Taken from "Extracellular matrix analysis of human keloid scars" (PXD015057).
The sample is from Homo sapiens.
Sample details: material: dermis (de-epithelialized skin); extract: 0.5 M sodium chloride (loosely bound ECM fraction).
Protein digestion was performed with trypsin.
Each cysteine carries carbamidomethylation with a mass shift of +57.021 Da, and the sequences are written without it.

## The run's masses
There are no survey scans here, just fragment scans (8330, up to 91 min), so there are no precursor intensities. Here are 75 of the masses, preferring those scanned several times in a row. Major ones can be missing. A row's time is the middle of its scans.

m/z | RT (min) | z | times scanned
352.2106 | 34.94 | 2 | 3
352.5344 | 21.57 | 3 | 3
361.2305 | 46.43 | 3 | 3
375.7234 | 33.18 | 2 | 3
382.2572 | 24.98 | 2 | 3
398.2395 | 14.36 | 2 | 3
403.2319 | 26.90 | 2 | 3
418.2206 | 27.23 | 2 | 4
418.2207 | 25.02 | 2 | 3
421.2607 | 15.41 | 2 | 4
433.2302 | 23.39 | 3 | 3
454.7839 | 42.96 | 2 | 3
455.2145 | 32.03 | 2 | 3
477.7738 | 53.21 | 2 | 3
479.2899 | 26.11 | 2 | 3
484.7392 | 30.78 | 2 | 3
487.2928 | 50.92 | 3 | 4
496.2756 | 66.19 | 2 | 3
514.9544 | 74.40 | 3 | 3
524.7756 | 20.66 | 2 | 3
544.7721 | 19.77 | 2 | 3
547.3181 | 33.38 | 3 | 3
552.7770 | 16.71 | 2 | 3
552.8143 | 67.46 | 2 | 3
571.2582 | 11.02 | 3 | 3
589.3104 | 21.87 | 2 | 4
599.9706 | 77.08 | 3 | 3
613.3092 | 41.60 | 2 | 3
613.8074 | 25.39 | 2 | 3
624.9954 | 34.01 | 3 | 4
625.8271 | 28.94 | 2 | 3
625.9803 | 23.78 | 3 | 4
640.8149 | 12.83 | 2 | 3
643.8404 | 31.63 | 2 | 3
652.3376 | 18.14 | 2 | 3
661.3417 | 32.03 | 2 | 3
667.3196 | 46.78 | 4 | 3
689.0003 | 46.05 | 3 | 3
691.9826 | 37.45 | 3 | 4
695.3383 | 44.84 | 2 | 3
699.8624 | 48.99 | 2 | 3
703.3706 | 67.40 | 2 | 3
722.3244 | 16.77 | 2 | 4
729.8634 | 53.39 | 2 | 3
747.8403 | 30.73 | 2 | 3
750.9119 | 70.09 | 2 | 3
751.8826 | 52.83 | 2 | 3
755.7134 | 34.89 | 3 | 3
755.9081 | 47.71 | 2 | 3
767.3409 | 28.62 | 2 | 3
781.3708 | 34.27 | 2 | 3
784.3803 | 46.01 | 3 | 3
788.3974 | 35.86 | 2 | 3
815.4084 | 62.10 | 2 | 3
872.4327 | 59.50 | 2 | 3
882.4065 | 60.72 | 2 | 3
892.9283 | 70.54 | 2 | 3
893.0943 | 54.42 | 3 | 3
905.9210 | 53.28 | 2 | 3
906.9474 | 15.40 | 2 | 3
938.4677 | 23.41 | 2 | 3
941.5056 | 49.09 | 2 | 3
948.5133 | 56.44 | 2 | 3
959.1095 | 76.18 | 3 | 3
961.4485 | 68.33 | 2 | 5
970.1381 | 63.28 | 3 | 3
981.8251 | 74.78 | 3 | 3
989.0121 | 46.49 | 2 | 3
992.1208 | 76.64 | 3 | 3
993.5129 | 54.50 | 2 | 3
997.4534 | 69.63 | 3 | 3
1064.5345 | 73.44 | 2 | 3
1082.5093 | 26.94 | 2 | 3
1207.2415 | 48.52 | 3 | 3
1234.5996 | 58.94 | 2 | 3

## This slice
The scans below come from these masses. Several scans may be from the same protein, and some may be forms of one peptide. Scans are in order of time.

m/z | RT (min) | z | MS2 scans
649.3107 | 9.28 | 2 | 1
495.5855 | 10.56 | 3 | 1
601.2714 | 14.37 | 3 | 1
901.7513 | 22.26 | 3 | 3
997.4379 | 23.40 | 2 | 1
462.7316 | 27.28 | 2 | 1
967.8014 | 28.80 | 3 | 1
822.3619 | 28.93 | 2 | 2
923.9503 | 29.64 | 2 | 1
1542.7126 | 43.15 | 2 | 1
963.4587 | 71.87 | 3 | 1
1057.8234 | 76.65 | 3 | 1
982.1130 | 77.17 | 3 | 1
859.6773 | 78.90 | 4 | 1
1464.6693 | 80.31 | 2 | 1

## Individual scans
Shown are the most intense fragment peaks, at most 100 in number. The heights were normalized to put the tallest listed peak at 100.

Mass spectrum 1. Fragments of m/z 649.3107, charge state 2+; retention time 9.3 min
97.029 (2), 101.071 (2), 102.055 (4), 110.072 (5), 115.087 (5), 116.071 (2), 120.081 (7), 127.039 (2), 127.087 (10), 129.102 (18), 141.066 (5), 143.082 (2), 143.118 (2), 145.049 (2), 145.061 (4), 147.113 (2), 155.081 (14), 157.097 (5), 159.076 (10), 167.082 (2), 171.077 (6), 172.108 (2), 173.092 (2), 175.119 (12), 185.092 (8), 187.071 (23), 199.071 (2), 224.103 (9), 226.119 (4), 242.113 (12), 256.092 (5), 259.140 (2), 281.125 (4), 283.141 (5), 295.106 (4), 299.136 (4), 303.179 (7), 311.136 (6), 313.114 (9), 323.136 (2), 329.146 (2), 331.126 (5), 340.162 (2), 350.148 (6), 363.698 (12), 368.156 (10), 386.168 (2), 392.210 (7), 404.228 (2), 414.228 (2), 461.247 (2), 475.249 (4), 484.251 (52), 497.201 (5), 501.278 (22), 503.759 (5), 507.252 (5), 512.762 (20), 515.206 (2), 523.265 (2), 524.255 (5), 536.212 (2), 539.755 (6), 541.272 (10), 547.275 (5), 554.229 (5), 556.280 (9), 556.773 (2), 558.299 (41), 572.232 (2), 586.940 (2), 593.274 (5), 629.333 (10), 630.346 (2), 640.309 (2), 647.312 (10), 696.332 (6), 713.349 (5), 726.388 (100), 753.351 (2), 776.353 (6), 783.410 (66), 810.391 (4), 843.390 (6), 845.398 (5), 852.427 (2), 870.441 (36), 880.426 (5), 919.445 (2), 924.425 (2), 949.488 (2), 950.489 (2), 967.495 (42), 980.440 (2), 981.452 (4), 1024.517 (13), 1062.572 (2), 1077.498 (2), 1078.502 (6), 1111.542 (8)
Ranking:
  GESGPSGPAGPTGAR (very strong)
Protein: Collagen alpha-1(I) chain (COL1A1, P02452)
Interpreted peaks:
175.12	y1
303.18	y3
404.23	y4
501.28	y5
558.30	y6
629.33	y7
726.39	y8
363.70	y8^2+
783.41	y9
392.21	y9^2+
870.44	y10
967.50	y11
484.25	y11^2+
1024.52	y12
512.76	y12^2+
1111.54	y13
556.28	y13^2+
187.07	b2
331.13	b4
515.21	b6
572.23	b7
541.27	y6-17
852.43	y10-18
949.49	y11-18
475.25	y11-18^2+
503.76	y12-18^2+
547.28	y13-18^2+
256.09	b3-18
313.11	b4-18
497.20	b6-18
159.08	a2
640.31	precursor-18^2+
127.09	internal-GP-28
145.06	internal-SG
155.08	internal-GP
157.10	internal-PS-28
167.08	internal-PS-18
185.09	internal-PS
224.10	internal-SGP-18
226.12	internal-GPA
242.11	internal-SGP
283.14	internal-GPAG
299.14	internal-GPSG
329.15	internal-SGPS
102.06	immonium E
950.49	y11-18 M+1

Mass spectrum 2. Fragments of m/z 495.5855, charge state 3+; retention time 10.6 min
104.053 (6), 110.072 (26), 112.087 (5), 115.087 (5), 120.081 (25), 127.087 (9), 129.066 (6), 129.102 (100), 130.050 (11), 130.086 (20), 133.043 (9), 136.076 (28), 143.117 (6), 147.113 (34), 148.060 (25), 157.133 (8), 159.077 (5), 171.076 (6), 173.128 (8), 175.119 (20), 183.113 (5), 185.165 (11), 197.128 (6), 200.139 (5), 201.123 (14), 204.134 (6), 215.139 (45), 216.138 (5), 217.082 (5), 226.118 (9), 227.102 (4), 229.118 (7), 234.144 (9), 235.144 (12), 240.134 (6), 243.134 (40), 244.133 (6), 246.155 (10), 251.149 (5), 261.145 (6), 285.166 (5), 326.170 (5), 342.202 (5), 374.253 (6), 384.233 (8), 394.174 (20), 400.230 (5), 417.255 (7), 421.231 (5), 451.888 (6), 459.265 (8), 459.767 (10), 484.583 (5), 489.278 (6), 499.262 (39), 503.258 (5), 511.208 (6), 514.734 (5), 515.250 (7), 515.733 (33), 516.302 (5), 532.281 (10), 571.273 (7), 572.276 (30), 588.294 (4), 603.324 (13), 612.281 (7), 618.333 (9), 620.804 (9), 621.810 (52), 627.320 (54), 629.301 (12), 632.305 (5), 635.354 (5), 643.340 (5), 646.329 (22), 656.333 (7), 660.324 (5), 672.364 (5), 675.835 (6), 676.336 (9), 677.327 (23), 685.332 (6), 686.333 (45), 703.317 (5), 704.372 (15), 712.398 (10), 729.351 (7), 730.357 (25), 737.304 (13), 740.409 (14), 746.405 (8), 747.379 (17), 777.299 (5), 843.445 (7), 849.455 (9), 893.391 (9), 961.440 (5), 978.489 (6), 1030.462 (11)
Ranking:
  LEVIIEESYDFK (strong)
Protein: Sodium/calcium exchanger 2 (SLC8A2, Q9UPR5)
Interpreted peaks:
147.11	y1
572.28	y4
1030.46	y8
515.73	y8^2+
621.81	y10^2+
686.33	y11^2+
243.13	b2
342.20	b3
129.10	y1-18
130.09	y1-17
677.33	y11-18^2+
215.14	a2
120.08	immonium F
136.08	immonium Y

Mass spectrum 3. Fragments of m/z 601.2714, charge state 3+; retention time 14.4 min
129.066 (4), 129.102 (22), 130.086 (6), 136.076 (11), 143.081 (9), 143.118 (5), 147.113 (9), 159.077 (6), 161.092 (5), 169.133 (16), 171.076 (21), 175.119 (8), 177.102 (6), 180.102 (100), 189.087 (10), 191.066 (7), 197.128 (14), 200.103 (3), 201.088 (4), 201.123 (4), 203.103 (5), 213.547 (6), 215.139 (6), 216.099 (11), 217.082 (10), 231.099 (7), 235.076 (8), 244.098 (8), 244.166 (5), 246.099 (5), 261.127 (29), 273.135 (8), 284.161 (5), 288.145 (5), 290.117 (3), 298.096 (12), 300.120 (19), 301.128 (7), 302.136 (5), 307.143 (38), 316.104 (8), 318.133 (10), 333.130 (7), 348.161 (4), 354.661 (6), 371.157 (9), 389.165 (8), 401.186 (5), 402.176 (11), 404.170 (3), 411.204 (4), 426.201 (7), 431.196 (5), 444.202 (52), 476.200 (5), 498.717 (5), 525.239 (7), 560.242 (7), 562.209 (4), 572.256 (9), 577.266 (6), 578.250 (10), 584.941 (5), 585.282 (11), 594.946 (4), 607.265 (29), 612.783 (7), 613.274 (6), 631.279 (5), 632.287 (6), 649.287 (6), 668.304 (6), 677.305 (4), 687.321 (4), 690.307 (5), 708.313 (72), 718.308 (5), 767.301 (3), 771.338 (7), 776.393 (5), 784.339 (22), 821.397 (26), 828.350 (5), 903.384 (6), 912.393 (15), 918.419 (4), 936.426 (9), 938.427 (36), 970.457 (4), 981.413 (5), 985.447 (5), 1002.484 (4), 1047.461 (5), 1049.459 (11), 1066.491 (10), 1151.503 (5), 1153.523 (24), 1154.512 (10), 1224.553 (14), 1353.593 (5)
Ranking:
  LM[Oxidation]STEASQN[Deamidated]ITYHCK isolated at M+2 (strong)
Protein: Collagen alpha-1(I) chain (COL1A1, P02452)
Interpreted peaks:
147.11	y1
307.14	y2
444.20	y3
607.27	y4
708.31	y5
354.66	y5^2+
821.40	y6
411.20	y6^2+
936.43	y7
261.13	b2
348.16	b3
578.25	b5
649.29	b6
129.10	y1-18
130.09	y1-17
290.12	y2-17
690.31	y5-18
918.42	y7-18
1047.46	y8-17
197.13	b2-64
284.16	b3-64
431.20	b4-18
560.24	b5-18
631.28	b6-18
718.31	b7-18
302.14	internal-TEA
389.17	internal-STEA
402.18	internal-TYH
562.21	internal-TYHC
136.08	immonium Y
632.29	b6-18 M+1

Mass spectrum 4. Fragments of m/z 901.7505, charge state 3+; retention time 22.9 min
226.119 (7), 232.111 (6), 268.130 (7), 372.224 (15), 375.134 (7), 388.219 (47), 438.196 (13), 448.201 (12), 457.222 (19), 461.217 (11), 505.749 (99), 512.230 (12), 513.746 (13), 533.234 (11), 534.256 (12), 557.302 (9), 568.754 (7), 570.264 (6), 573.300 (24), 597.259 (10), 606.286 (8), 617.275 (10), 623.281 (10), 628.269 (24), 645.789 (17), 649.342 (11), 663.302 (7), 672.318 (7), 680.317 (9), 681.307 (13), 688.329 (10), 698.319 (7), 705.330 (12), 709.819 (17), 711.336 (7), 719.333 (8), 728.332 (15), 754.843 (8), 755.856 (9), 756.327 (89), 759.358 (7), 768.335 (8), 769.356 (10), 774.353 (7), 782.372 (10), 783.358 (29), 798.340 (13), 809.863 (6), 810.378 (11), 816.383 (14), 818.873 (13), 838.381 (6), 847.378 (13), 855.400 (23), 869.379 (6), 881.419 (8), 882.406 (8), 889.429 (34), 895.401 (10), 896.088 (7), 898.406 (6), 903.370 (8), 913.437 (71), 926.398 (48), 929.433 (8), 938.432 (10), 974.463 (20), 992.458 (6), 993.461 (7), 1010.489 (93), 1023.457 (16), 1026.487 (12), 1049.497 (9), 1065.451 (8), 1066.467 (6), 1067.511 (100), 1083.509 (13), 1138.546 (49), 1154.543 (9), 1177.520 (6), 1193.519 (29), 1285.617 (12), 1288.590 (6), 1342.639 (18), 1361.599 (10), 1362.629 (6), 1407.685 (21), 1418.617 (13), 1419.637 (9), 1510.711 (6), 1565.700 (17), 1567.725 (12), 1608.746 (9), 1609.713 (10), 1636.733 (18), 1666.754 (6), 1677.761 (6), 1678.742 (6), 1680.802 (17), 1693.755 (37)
Ranking: unknown

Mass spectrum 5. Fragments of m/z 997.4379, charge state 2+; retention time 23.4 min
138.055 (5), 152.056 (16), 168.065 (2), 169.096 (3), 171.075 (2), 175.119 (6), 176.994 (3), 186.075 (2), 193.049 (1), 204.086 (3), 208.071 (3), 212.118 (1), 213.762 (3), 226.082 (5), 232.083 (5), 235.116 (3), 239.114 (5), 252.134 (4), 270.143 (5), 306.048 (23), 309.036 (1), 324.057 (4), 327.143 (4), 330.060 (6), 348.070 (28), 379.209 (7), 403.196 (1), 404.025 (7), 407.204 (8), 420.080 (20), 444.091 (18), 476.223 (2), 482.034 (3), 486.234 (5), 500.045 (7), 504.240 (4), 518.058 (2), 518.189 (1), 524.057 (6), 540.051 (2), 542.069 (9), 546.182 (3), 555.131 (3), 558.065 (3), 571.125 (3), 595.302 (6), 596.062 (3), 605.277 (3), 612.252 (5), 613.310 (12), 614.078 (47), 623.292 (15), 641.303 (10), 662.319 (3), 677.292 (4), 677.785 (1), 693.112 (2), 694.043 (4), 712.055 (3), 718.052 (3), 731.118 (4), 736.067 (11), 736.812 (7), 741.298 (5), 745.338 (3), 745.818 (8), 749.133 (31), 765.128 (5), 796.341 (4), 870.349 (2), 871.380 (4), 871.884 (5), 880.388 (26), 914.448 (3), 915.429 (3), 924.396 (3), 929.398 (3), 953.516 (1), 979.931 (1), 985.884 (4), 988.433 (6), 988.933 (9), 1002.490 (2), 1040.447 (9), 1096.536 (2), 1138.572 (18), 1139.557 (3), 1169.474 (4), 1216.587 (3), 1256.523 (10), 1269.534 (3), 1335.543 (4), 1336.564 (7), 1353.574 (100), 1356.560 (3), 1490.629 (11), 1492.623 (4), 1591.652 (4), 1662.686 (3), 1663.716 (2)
Ranking:
  FSPATHPSEGLEENYCR (very strong)
Protein: Plasminogen (PLG, P00747)
Interpreted peaks:
175.12	y1
612.25	y4
741.30	y5
870.35	y6
1040.45	y8
1169.47	y9
1256.52	y10
1353.57	y11
677.29	y11^2+
1490.63	y12
745.82	y12^2+
796.34	y13^2+
880.39	y15^2+
403.20	b4
504.24	b5
641.30	b6
1335.54	y11-18
1336.56	y11-17
736.81	y12-18^2+
871.38	y15-18^2+
871.88	y15-17^2+
486.23	b5-18
623.29	b6-18
613.31	a6
988.43	precursor-18^2+
988.93	precursor-17^2+
252.13	internal-PAT-18
270.14	internal-PAT
407.20	internal-PATH

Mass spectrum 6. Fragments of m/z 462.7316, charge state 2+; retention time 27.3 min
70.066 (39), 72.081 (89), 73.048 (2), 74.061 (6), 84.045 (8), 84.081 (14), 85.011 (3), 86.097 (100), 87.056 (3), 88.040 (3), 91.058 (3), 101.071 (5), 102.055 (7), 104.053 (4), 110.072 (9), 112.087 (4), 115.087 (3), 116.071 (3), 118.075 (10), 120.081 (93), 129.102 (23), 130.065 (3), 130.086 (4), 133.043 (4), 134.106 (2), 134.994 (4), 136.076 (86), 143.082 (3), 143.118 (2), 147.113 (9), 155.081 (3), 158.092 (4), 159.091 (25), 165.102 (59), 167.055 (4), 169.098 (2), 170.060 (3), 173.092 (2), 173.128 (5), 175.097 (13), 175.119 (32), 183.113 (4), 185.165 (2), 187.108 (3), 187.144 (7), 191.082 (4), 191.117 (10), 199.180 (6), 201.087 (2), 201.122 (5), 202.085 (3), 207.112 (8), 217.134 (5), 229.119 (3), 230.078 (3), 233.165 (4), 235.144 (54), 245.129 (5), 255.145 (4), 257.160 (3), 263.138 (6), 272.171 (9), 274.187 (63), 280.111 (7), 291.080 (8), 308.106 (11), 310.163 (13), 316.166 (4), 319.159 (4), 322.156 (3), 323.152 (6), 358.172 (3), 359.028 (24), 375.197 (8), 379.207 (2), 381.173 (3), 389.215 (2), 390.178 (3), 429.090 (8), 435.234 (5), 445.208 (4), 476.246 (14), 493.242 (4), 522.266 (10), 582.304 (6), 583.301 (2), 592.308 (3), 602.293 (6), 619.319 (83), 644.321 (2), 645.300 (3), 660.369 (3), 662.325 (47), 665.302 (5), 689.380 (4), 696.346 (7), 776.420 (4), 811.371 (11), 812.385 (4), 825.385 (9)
Ranking:
  VYWSDVR (very strong)
Protein: Prolow-density lipoprotein receptor-related protein 1 (LRP1, Q07954)
Interpreted peaks:
175.12	y1
274.19	y2
389.22	y3
476.25	y4
662.33	y5
825.39	y6
263.14	b2
158.09	y1-17
257.16	y2-17
644.32	y5-18
645.30	y5-17
323.15	y5-17^2+
245.13	b2-18
235.14	a2
72.08	immonium V
88.04	immonium D
112.09	immonium R-17
136.08	immonium Y
159.09	immonium W

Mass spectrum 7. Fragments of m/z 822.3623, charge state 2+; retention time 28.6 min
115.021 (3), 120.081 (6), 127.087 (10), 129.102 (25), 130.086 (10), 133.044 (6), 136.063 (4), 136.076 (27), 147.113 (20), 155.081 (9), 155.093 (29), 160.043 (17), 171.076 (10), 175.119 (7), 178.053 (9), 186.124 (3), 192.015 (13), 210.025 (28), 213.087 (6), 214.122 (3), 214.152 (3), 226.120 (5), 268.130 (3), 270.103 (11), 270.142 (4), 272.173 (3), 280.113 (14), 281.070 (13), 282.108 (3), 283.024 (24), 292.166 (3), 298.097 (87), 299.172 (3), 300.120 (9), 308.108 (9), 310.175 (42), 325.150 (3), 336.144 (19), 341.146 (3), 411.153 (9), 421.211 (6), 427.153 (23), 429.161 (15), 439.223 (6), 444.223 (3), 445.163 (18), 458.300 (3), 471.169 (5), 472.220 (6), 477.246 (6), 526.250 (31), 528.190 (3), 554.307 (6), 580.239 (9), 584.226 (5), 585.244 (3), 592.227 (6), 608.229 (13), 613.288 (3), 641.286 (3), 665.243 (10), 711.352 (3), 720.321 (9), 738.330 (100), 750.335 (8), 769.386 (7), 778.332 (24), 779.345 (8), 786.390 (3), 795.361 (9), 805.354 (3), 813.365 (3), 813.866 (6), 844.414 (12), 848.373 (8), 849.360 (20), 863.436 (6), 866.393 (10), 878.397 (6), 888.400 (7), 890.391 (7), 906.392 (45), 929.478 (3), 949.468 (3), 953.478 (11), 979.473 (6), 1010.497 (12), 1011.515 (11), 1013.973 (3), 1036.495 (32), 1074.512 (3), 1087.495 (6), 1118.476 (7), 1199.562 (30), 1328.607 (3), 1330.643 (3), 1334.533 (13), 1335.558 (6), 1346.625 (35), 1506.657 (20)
Ranking:
  HCFYGLQPDSEYK (very strong)
Protein: Collagen alpha-1(XIV) chain (COL14A1, Q05707)
Interpreted peaks:
147.11	y1
310.18	y2
439.22	y3
526.25	y4
641.29	y5
738.33	y6
866.39	y7
979.47	y8
1036.50	y9
1199.56	y10
1346.63	y11
1506.66	y12
298.10	b2
445.16	b3
608.23	b4
665.24	b5
778.33	b6
906.39	b7
1118.48	b9
1334.53	b11
129.10	y1-18
130.09	y1-17
292.17	y2-18
421.21	y3-18
720.32	y6-18
848.37	y7-18
849.36	y7-17
1328.61	y11-18
427.15	b3-18
270.10	a2
750.34	a6
878.40	a7
813.37	precursor-18^2+
213.09	internal-PD
226.12	internal-QP
280.11	internal-CF-28
282.11	internal-PDS-18
299.17	internal-GLQ
300.12	internal-PDS
308.11	internal-CF
341.15	internal-QPD
429.16	internal-PDSE
471.17	internal-CFY
528.19	internal-CFYG
592.23	internal-PDSEY
120.08	immonium F
133.04	immonium C(cam)
136.08	immonium Y
813.87	precursor-18^2+ M+1

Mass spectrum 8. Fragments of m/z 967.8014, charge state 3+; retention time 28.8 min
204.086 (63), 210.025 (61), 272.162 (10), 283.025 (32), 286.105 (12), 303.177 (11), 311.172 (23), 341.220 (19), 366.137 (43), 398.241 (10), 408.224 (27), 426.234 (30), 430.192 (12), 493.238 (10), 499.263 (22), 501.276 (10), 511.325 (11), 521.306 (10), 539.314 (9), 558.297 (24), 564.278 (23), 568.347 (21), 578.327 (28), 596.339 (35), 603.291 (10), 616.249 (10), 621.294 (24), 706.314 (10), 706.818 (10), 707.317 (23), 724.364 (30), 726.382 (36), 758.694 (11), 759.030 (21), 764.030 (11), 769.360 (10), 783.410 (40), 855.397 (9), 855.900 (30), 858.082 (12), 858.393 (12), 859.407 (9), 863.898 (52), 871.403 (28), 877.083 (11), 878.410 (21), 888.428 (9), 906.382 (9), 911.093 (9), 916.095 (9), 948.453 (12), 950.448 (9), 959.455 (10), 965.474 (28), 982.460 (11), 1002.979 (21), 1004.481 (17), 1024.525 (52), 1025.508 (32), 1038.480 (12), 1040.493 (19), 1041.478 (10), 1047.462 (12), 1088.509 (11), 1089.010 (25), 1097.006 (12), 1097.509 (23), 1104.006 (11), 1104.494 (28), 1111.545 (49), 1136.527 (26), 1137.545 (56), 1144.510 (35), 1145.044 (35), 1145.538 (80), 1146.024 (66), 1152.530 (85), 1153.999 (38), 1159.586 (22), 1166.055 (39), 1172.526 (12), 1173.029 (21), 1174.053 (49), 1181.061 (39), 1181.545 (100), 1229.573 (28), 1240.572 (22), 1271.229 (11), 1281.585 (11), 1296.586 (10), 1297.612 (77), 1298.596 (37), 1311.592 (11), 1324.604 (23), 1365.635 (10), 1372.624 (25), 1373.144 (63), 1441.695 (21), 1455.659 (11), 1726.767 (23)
Ranking:
  GLTGPIGP[Oxidation]P[Oxidation]GP[Oxidation]AGAP[Oxidation]GDKGESGPSGPAGPTGAR (weak)
Protein: Collagen alpha-1(I) chain (COL1A1, P02452), if the peptide is right
Interpreted peaks:
303.18	y3
501.28	y5
558.30	y6
726.38	y8
783.41	y9
1024.53	y12
1111.55	y13
1297.61	y15
855.90	y19^2+
1040.49	y24^2+
1097.01	y25^2+
272.16	b3
426.23	b5
539.31	b6
596.34	b7
1088.51	b25^2+
1002.98	y23-18^2+
1173.03	y27-18^2+
1229.57	y28-18^2+
311.17	b4-18
408.22	b5-18
521.31	b6-18
578.33	b7-18
398.24	a5
511.33	a6
568.35	a7
286.11	internal-P[Oxidation]GD
430.19	internal-DKGE
1089.01	b25^2+ M+1
1097.51	y25^2+ M+1

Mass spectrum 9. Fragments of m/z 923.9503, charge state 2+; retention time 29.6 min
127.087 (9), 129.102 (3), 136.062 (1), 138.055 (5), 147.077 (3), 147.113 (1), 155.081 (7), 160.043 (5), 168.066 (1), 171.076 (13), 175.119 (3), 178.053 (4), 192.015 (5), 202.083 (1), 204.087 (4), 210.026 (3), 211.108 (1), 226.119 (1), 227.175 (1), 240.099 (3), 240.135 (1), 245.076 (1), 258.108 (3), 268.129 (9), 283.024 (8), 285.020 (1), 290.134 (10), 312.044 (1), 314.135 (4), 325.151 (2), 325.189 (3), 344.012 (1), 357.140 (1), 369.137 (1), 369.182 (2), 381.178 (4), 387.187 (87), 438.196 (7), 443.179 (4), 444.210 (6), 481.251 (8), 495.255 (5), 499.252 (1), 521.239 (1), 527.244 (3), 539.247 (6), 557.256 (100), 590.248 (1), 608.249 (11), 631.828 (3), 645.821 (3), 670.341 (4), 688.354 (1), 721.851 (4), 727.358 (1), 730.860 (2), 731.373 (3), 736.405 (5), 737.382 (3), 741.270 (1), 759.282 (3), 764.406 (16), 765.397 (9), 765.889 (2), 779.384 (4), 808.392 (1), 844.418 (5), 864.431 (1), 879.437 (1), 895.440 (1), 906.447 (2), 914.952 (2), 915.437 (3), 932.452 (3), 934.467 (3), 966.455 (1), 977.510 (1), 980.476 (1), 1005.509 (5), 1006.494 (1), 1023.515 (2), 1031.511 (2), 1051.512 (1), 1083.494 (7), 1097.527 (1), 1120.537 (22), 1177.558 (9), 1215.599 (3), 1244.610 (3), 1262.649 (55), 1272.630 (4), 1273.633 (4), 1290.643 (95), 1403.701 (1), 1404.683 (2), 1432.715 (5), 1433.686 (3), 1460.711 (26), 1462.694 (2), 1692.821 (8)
Ranking:
  EPKDSLGDSGYASQHKK (strong)
Protein: Forkhead box protein N3 (FOXN3, O00409)
Interpreted peaks:
147.11	y1
1005.51	y9
1120.54	y10
1177.56	y11
1290.64	y12
645.82	y12^2+
557.26	b5
670.34	b6
727.36	b7
129.10	y1-18
1272.63	y12-18
539.25	b5-18
914.95	precursor-18^2+
915.44	precursor-17^2+
481.25	internal-SQHK
1273.63	y12-18 M+1

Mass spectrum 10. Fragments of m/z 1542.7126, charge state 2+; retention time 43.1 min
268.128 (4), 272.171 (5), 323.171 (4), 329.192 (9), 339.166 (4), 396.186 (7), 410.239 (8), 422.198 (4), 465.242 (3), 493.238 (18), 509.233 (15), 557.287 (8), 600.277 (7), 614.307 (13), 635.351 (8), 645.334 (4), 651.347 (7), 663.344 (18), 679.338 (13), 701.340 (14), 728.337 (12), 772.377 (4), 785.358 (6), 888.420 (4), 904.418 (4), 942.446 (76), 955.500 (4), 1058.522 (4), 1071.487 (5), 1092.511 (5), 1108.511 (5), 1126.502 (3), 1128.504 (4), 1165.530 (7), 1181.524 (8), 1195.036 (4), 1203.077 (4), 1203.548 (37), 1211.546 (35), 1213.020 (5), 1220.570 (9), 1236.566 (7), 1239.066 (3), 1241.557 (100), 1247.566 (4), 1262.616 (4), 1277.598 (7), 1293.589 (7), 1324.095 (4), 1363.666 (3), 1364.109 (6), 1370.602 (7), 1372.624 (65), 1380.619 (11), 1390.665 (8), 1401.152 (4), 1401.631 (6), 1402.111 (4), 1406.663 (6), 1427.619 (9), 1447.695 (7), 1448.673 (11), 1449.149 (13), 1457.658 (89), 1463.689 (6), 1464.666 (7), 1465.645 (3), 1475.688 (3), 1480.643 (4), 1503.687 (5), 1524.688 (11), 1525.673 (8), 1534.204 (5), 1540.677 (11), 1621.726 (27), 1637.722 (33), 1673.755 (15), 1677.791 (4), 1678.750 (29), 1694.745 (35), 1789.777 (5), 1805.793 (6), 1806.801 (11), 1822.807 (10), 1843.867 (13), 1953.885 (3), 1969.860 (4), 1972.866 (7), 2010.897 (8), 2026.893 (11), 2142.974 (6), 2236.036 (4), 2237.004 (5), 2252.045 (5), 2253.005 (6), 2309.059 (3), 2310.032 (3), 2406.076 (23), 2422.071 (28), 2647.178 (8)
Ranking:
  GLP[Oxidation]GPPGAP[Oxidation]GPQGFQGPP[Oxidation]GEP[Oxidation]GEP[Oxidation]GASGPMGPR (moderate)
Protein: Collagen alpha-1(I) chain (COL1A1, P02452), if the peptide is right
Interpreted peaks:
272.17	y2
329.19	y3
557.29	y5
614.31	y6
701.34	y7
772.38	y8
942.45	y10
1071.49	y11
1128.50	y12
1241.56	y13
1370.60	y14
1427.62	y15
1540.68	y16
1637.72	y17
1694.75	y18
1822.81	y19
1969.86	y20
2026.89	y21
1126.50	y23^2+
2422.07	y25
1211.55	y25^2+
2647.18	y28
1324.10	y28^2+
1372.62	y29^2+
1457.66	y31^2+
663.34	b8
1058.52	b12
1262.62	b14
1390.67	b15
1447.70	b16
1843.87	b20
2142.97	b23
1805.79	y19-17
1364.11	y29-17^2+
1449.15	y31-17^2+
323.17	b4-18
645.33	b8-18
635.35	a8
1534.20	precursor-17^2+
268.13	internal-P[Oxidation]GP
339.17	internal-PGAP[Oxidation]
396.19	internal-P[Oxidation]GPQ
493.24	internal-P[Oxidation]GPPGA
600.28	internal-P[Oxidation]GPQGF
1806.80	y19-17 M+1

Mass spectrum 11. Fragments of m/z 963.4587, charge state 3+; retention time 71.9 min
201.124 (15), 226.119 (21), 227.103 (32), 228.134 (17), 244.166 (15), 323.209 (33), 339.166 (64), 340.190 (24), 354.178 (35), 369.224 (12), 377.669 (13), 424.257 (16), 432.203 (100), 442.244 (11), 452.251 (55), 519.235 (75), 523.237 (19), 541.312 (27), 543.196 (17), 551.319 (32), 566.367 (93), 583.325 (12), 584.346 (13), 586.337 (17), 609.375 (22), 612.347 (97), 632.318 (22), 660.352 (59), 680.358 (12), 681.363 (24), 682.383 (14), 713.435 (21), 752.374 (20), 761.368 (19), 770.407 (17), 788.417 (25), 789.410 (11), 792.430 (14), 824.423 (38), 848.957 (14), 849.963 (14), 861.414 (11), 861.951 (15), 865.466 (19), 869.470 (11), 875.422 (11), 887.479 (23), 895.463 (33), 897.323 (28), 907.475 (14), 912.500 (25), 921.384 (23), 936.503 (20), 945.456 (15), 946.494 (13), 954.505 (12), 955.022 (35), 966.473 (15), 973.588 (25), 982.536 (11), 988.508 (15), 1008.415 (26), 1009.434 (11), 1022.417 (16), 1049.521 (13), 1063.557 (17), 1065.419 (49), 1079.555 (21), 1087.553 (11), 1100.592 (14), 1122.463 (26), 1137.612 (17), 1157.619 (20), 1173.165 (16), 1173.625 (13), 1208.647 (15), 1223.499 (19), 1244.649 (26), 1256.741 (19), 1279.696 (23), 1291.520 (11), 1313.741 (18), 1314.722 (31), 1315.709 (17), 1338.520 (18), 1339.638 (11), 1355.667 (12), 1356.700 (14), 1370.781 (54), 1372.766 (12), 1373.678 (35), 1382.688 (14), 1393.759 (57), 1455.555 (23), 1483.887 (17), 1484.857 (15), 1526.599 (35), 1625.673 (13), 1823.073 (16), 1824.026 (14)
Ranking:
  VDIPQQPMGIIAVANDTNSCELSPCR isolated at M+3 (moderate)
  VDIPQQPMGIIAVAN[Deamidated]DTNSCELSPCR isolated at M+2 (very weak)
A deamidated peptide is hard to tell from a heavier isotope of the unmodified one.
Protein: Prolow-density lipoprotein receptor-related protein 1 (LRP1, Q07954)
Interpreted peaks, assuming the first:
432.20	y3
519.24	y4
632.32	y5
761.37	y6
921.38	y7
1008.42	y8
1122.46	y9
1223.50	y10
1338.52	y11
681.36	b6
966.47	b9
1079.56	b10

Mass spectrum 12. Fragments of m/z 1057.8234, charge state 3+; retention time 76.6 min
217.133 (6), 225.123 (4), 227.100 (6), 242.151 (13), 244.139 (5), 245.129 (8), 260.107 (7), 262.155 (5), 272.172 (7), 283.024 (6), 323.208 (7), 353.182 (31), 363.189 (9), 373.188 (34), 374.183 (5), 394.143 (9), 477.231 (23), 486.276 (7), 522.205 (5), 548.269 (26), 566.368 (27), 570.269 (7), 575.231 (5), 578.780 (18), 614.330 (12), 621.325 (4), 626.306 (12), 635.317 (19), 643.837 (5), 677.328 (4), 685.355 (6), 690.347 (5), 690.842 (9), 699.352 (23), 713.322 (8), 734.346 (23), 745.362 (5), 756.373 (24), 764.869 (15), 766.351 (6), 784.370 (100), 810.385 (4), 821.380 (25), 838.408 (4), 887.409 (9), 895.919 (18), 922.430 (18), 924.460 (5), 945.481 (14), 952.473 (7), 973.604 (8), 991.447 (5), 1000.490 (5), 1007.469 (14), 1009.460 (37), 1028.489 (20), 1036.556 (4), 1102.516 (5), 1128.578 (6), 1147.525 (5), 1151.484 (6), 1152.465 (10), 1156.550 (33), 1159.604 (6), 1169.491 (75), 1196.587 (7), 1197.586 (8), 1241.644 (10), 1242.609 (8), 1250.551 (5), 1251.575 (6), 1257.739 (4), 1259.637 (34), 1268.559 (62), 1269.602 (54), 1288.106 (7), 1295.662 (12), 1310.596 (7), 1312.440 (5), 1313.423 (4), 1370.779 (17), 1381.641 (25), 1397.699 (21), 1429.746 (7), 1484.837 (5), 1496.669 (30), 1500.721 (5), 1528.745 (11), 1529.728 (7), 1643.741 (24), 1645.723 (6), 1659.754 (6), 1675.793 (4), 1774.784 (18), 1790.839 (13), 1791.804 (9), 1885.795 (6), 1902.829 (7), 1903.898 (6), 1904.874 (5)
Ranking:
  SRGPGGNSAPFQLQMFDIVCSTSWANTDK (very strong)
Protein: Collagen alpha-1(XIV) chain (COL14A1, Q05707)
Interpreted peaks:
363.19	y3
477.23	y4
548.27	y5
734.35	y6
821.38	y7
922.43	y8
1009.46	y9
1169.49	y10
1268.56	y11
1381.64	y12
1496.67	y13
1643.74	y14
1774.78	y15
1902.83	y16
244.14	b2
626.31	b7
784.37	b9
1028.49	b11
1156.55	b12
578.78	b12^2+
635.32	b13^2+
1397.70	b14
699.35	b14^2+
1528.75	b15
764.87	b15^2+
1675.79	b16
838.41	b16^2+
1790.84	b17
895.92	b17^2+
1903.90	b18
952.47	b18^2+
991.45	y9-18
1151.48	y10-18
1152.47	y10-17
1250.55	y11-18
1885.80	y16-17
766.35	b9-18
570.27	b12-17^2+
690.35	b14-18^2+
690.84	b14-17^2+
887.41	b17-17^2+
756.37	a9
217.13	internal-PF-28
242.15	internal-QL
245.13	internal-PF
260.11	internal-QM
373.19	internal-PFQ
394.14	internal-MFD
522.21	internal-QMFD
614.33	internal-PFQLQ

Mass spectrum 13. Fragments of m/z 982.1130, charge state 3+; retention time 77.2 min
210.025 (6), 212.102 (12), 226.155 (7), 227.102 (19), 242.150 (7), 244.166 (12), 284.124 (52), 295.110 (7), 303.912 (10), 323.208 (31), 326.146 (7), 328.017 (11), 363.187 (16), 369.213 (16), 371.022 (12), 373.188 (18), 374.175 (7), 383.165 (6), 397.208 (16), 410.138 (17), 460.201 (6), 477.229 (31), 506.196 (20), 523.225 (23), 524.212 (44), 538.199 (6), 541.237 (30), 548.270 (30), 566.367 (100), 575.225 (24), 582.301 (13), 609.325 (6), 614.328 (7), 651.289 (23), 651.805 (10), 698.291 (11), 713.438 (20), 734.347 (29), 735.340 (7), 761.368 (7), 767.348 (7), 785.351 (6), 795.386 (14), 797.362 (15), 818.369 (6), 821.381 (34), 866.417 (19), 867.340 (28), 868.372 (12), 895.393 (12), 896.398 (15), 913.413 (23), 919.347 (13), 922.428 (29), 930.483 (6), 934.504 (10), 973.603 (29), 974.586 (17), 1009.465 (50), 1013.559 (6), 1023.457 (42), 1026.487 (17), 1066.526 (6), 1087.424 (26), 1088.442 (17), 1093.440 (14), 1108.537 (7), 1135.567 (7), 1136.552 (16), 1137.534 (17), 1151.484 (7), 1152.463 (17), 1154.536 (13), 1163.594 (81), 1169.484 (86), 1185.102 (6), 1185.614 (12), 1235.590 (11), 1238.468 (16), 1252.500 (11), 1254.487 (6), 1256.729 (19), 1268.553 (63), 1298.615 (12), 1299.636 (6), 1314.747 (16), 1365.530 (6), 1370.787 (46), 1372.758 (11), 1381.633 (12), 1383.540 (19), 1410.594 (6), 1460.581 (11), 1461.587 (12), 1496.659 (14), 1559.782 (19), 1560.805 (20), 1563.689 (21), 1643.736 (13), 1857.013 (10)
Against scan 12, this peptide measures about 227.13 Da lighter. Shared peaks include scan 12's y7, y8, y9, y10, y11, y12, y13 and y14. Shifted by that mass: scan 12's b17 to 1563.69 (b15 here).
Ranking:
  GPGGNSAPFQLQM[Oxidation]FDIVCSTSWANTDK (very strong)
Protein: Collagen alpha-1(XIV) chain (COL14A1, Q05707)
Interpreted peaks:
363.19	y3
477.23	y4
548.27	y5
734.35	y6
821.38	y7
922.43	y8
1009.47	y9
1169.48	y10
1268.55	y11
1381.63	y12
1496.66	y13
1643.74	y14
212.10	b3
383.17	b5
541.24	b7
785.35	b9
913.41	b10
1026.49	b11
1563.69	b15
460.20	y4-17
1151.48	y10-18
1152.46	y10-17
523.23	b7-18
524.21	b7-17
767.35	b9-18
895.39	b10-18
896.40	b10-17
1136.55	b12-18
1137.53	b12-17
326.15	internal-PGGN
373.19	internal-PFQ
410.14	internal-M[Oxidation]FD
538.20	internal-QM[Oxidation]FD
614.33	internal-PFQLQ
761.37	internal-PFQLQM[Oxidation]

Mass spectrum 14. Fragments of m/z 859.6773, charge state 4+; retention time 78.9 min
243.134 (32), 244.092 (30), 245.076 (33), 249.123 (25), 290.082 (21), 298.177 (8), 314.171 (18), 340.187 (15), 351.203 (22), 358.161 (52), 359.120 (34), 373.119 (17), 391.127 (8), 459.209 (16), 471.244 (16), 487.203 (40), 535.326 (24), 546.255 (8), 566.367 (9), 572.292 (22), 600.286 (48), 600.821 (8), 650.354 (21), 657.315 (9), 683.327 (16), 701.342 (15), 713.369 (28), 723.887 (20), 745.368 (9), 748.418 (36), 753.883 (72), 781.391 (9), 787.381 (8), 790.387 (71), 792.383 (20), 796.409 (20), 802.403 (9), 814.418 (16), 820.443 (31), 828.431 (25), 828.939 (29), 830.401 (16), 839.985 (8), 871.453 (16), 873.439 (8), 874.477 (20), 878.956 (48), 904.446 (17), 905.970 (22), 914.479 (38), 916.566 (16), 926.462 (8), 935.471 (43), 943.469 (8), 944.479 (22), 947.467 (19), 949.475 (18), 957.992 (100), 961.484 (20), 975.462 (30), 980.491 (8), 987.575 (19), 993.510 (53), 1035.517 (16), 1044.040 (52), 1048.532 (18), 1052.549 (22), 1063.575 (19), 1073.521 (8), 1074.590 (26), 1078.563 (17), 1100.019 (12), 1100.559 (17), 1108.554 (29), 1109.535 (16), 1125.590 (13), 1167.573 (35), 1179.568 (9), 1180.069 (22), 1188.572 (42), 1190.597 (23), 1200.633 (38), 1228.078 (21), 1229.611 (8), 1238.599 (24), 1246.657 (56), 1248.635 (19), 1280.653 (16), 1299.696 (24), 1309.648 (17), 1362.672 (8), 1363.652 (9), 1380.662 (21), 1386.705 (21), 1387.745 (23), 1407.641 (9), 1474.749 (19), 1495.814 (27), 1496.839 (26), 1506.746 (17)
Ranking:
  IEDELITFVCETASATCPVVHKDGIDLAGFK (very strong)
Protein: Collagen alpha-1(XIV) chain (COL14A1, Q05707)
Interpreted peaks:
351.20	y3
535.33	y5
650.35	y6
935.47	y9
1063.58	y10
1200.63	y11
600.82	y11^2+
1299.70	y12
1495.81	y14
748.42	y14^2+
828.43	y15^2+
878.96	y16^2+
914.48	y17^2+
957.99	y18^2+
993.51	y19^2+
1044.04	y20^2+
1108.55	y21^2+
1188.57	y22^2+
243.13	b2
358.16	b3
487.20	b4
600.29	b5
713.37	b6
814.42	b7
961.48	b8
905.97	y17-17^2+
949.48	y18-17^2+
1035.52	y20-17^2+
1179.57	y22-18^2+
1180.07	y22-17^2+
796.41	b7-18
943.47	b8-18
459.21	a4
572.29	a5
245.08	internal-ED
249.12	internal-TF
290.08	internal-CE
373.12	internal-CET-18
391.13	internal-CET
471.24	internal-DELI
828.94	y15^2+ M+1

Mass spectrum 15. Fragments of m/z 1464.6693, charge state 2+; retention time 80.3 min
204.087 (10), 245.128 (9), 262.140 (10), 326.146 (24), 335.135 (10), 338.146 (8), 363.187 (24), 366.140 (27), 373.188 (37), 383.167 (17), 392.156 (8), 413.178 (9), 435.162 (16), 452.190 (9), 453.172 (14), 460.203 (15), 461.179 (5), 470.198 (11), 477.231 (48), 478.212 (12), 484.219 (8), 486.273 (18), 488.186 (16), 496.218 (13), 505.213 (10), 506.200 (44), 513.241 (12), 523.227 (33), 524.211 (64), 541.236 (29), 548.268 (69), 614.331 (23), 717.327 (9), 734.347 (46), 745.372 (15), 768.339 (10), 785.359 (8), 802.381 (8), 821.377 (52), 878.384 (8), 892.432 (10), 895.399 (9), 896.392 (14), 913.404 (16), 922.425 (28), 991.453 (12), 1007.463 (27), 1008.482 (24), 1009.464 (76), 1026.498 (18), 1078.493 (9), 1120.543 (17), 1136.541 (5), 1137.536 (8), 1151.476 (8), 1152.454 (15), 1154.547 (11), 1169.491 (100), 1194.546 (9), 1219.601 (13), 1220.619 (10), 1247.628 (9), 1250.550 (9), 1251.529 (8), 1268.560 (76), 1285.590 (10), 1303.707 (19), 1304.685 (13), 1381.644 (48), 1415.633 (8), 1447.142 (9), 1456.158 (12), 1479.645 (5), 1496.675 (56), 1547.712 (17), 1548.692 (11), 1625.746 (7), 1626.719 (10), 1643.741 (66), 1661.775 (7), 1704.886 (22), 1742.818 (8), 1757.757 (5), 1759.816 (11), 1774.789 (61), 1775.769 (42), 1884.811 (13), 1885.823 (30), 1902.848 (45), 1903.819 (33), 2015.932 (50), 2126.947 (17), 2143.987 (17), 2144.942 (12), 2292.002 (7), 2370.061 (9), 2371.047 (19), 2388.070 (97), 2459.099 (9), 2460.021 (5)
Relative to scan 13, the neutral mass is about 15.99 Da lighter. The peaks in common include that scan's y7, y8, y9, y10, y11, y12, y13 and y14. Moved by the same mass: scan 13's b15 to 1547.71.
Ranking:
  GPGGNSAPFQLQMFDIVCSTSWANTDK (very strong)
Protein: Collagen alpha-1(XIV) chain (COL14A1, Q05707)
Interpreted peaks:
262.14	y2
363.19	y3
477.23	y4
548.27	y5
734.35	y6
821.38	y7
922.43	y8
1009.46	y9
1169.49	y10
1268.56	y11
1381.64	y12
1496.68	y13
1643.74	y14
1774.79	y15
1902.85	y16
2015.93	y17
1008.48	y17^2+
2143.99	y18
2388.07	y20
1194.55	y20^2+
2459.10	y21
383.17	b5
470.20	b6
541.24	b7
785.36	b9
913.40	b10
1026.50	b11
1154.55	b12
1285.59	b13
1547.71	b15
1759.82	b17
460.20	y4-17
717.33	y6-17
991.45	y9-18
1151.48	y10-18
1152.45	y10-17
1250.55	y11-18
1251.53	y11-17
1479.65	y13-17
1625.75	y14-18
1626.72	y14-17
1757.76	y15-17
1884.81	y16-18
1885.82	y16-17
2126.95	y18-17
2370.06	y20-18
2371.05	y20-17
366.14	b5-17
452.19	b6-18
453.17	b6-17
523.23	b7-18
524.21	b7-17
768.34	b9-17
895.40	b10-18
896.39	b10-17
1136.54	b12-18
1137.54	b12-17
1415.63	b14-17
1742.82	b17-17
513.24	a7
1456.16	precursor-17^2+
245.13	internal-PF
326.15	internal-PGGN
373.19	internal-PFQ
413.18	internal-PGGNS
484.22	internal-PGGNSA
486.27	internal-PFQL
614.33	internal-PFQLQ
745.37	internal-PFQLQM

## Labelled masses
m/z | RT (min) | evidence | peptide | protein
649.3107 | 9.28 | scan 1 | GESGPSGPAGPTGAR | COL1A1
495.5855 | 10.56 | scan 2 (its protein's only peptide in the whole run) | LEVIIEESYDFK | SLC8A2 (rests on one peptide)
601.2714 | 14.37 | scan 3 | LM[Oxidation]STEASQN[Deamidated]ITYHCK isolated at M+2 | COL1A1
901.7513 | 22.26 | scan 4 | unassigned | -
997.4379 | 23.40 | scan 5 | FSPATHPSEGLEENYCR | PLG
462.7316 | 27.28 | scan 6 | VYWSDVR | LRP1
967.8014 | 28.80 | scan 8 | GLTGPIGP[Oxidation]P[Oxidation]GP[Oxidation]AGAP[Oxidation]GDKGESGPSGPAGPTGAR (only a guess) | COL1A1, if the peptide is right
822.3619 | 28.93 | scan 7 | HCFYGLQPDSEYK | COL14A1
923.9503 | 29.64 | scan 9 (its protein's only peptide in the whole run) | EPKDSLGDSGYASQHKK | FOXN3 (rests on one peptide)
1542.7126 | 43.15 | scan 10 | GLP[Oxidation]GPPGAP[Oxidation]GPQGFQGPP[Oxidation]GEP[Oxidation]GEP[Oxidation]GASGPMGPR (uncertain) | COL1A1, if the peptide is right
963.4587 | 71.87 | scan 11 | VDIPQQPMGIIAVANDTNSCELSPCR isolated at M+3 (uncertain) | LRP1
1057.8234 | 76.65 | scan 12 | SRGPGGNSAPFQLQMFDIVCSTSWANTDK | COL14A1
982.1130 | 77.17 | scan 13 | GPGGNSAPFQLQM[Oxidation]FDIVCSTSWANTDK | COL14A1
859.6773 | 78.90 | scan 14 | IEDELITFVCETASATCPVVHKDGIDLAGFK | COL14A1
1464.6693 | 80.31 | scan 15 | GPGGNSAPFQLQMFDIVCSTSWANTDK | COL14A1

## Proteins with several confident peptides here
- Scans 1 and 3: 2 peptides of Collagen alpha-1(I) chain (COL1A1, P02452). These scans cover residues 782-796 and 1357-1371 of its 1464 residues. Scans 8 and 10 may belong here too.
- Scans 6 and 11: 2 peptides of Prolow-density lipoprotein receptor-related protein 1 (LRP1, Q07954). These scans cover residues 1629-1635 and 2458-2483 of its 4544 residues.
- Scans 7, 12, 13, 14 and 15: 4 peptides of Collagen alpha-1(XIV) chain (COL14A1, Q05707). These scans cover residues 972-984, 1201-1231 and 1403-1431 of its 1796 residues.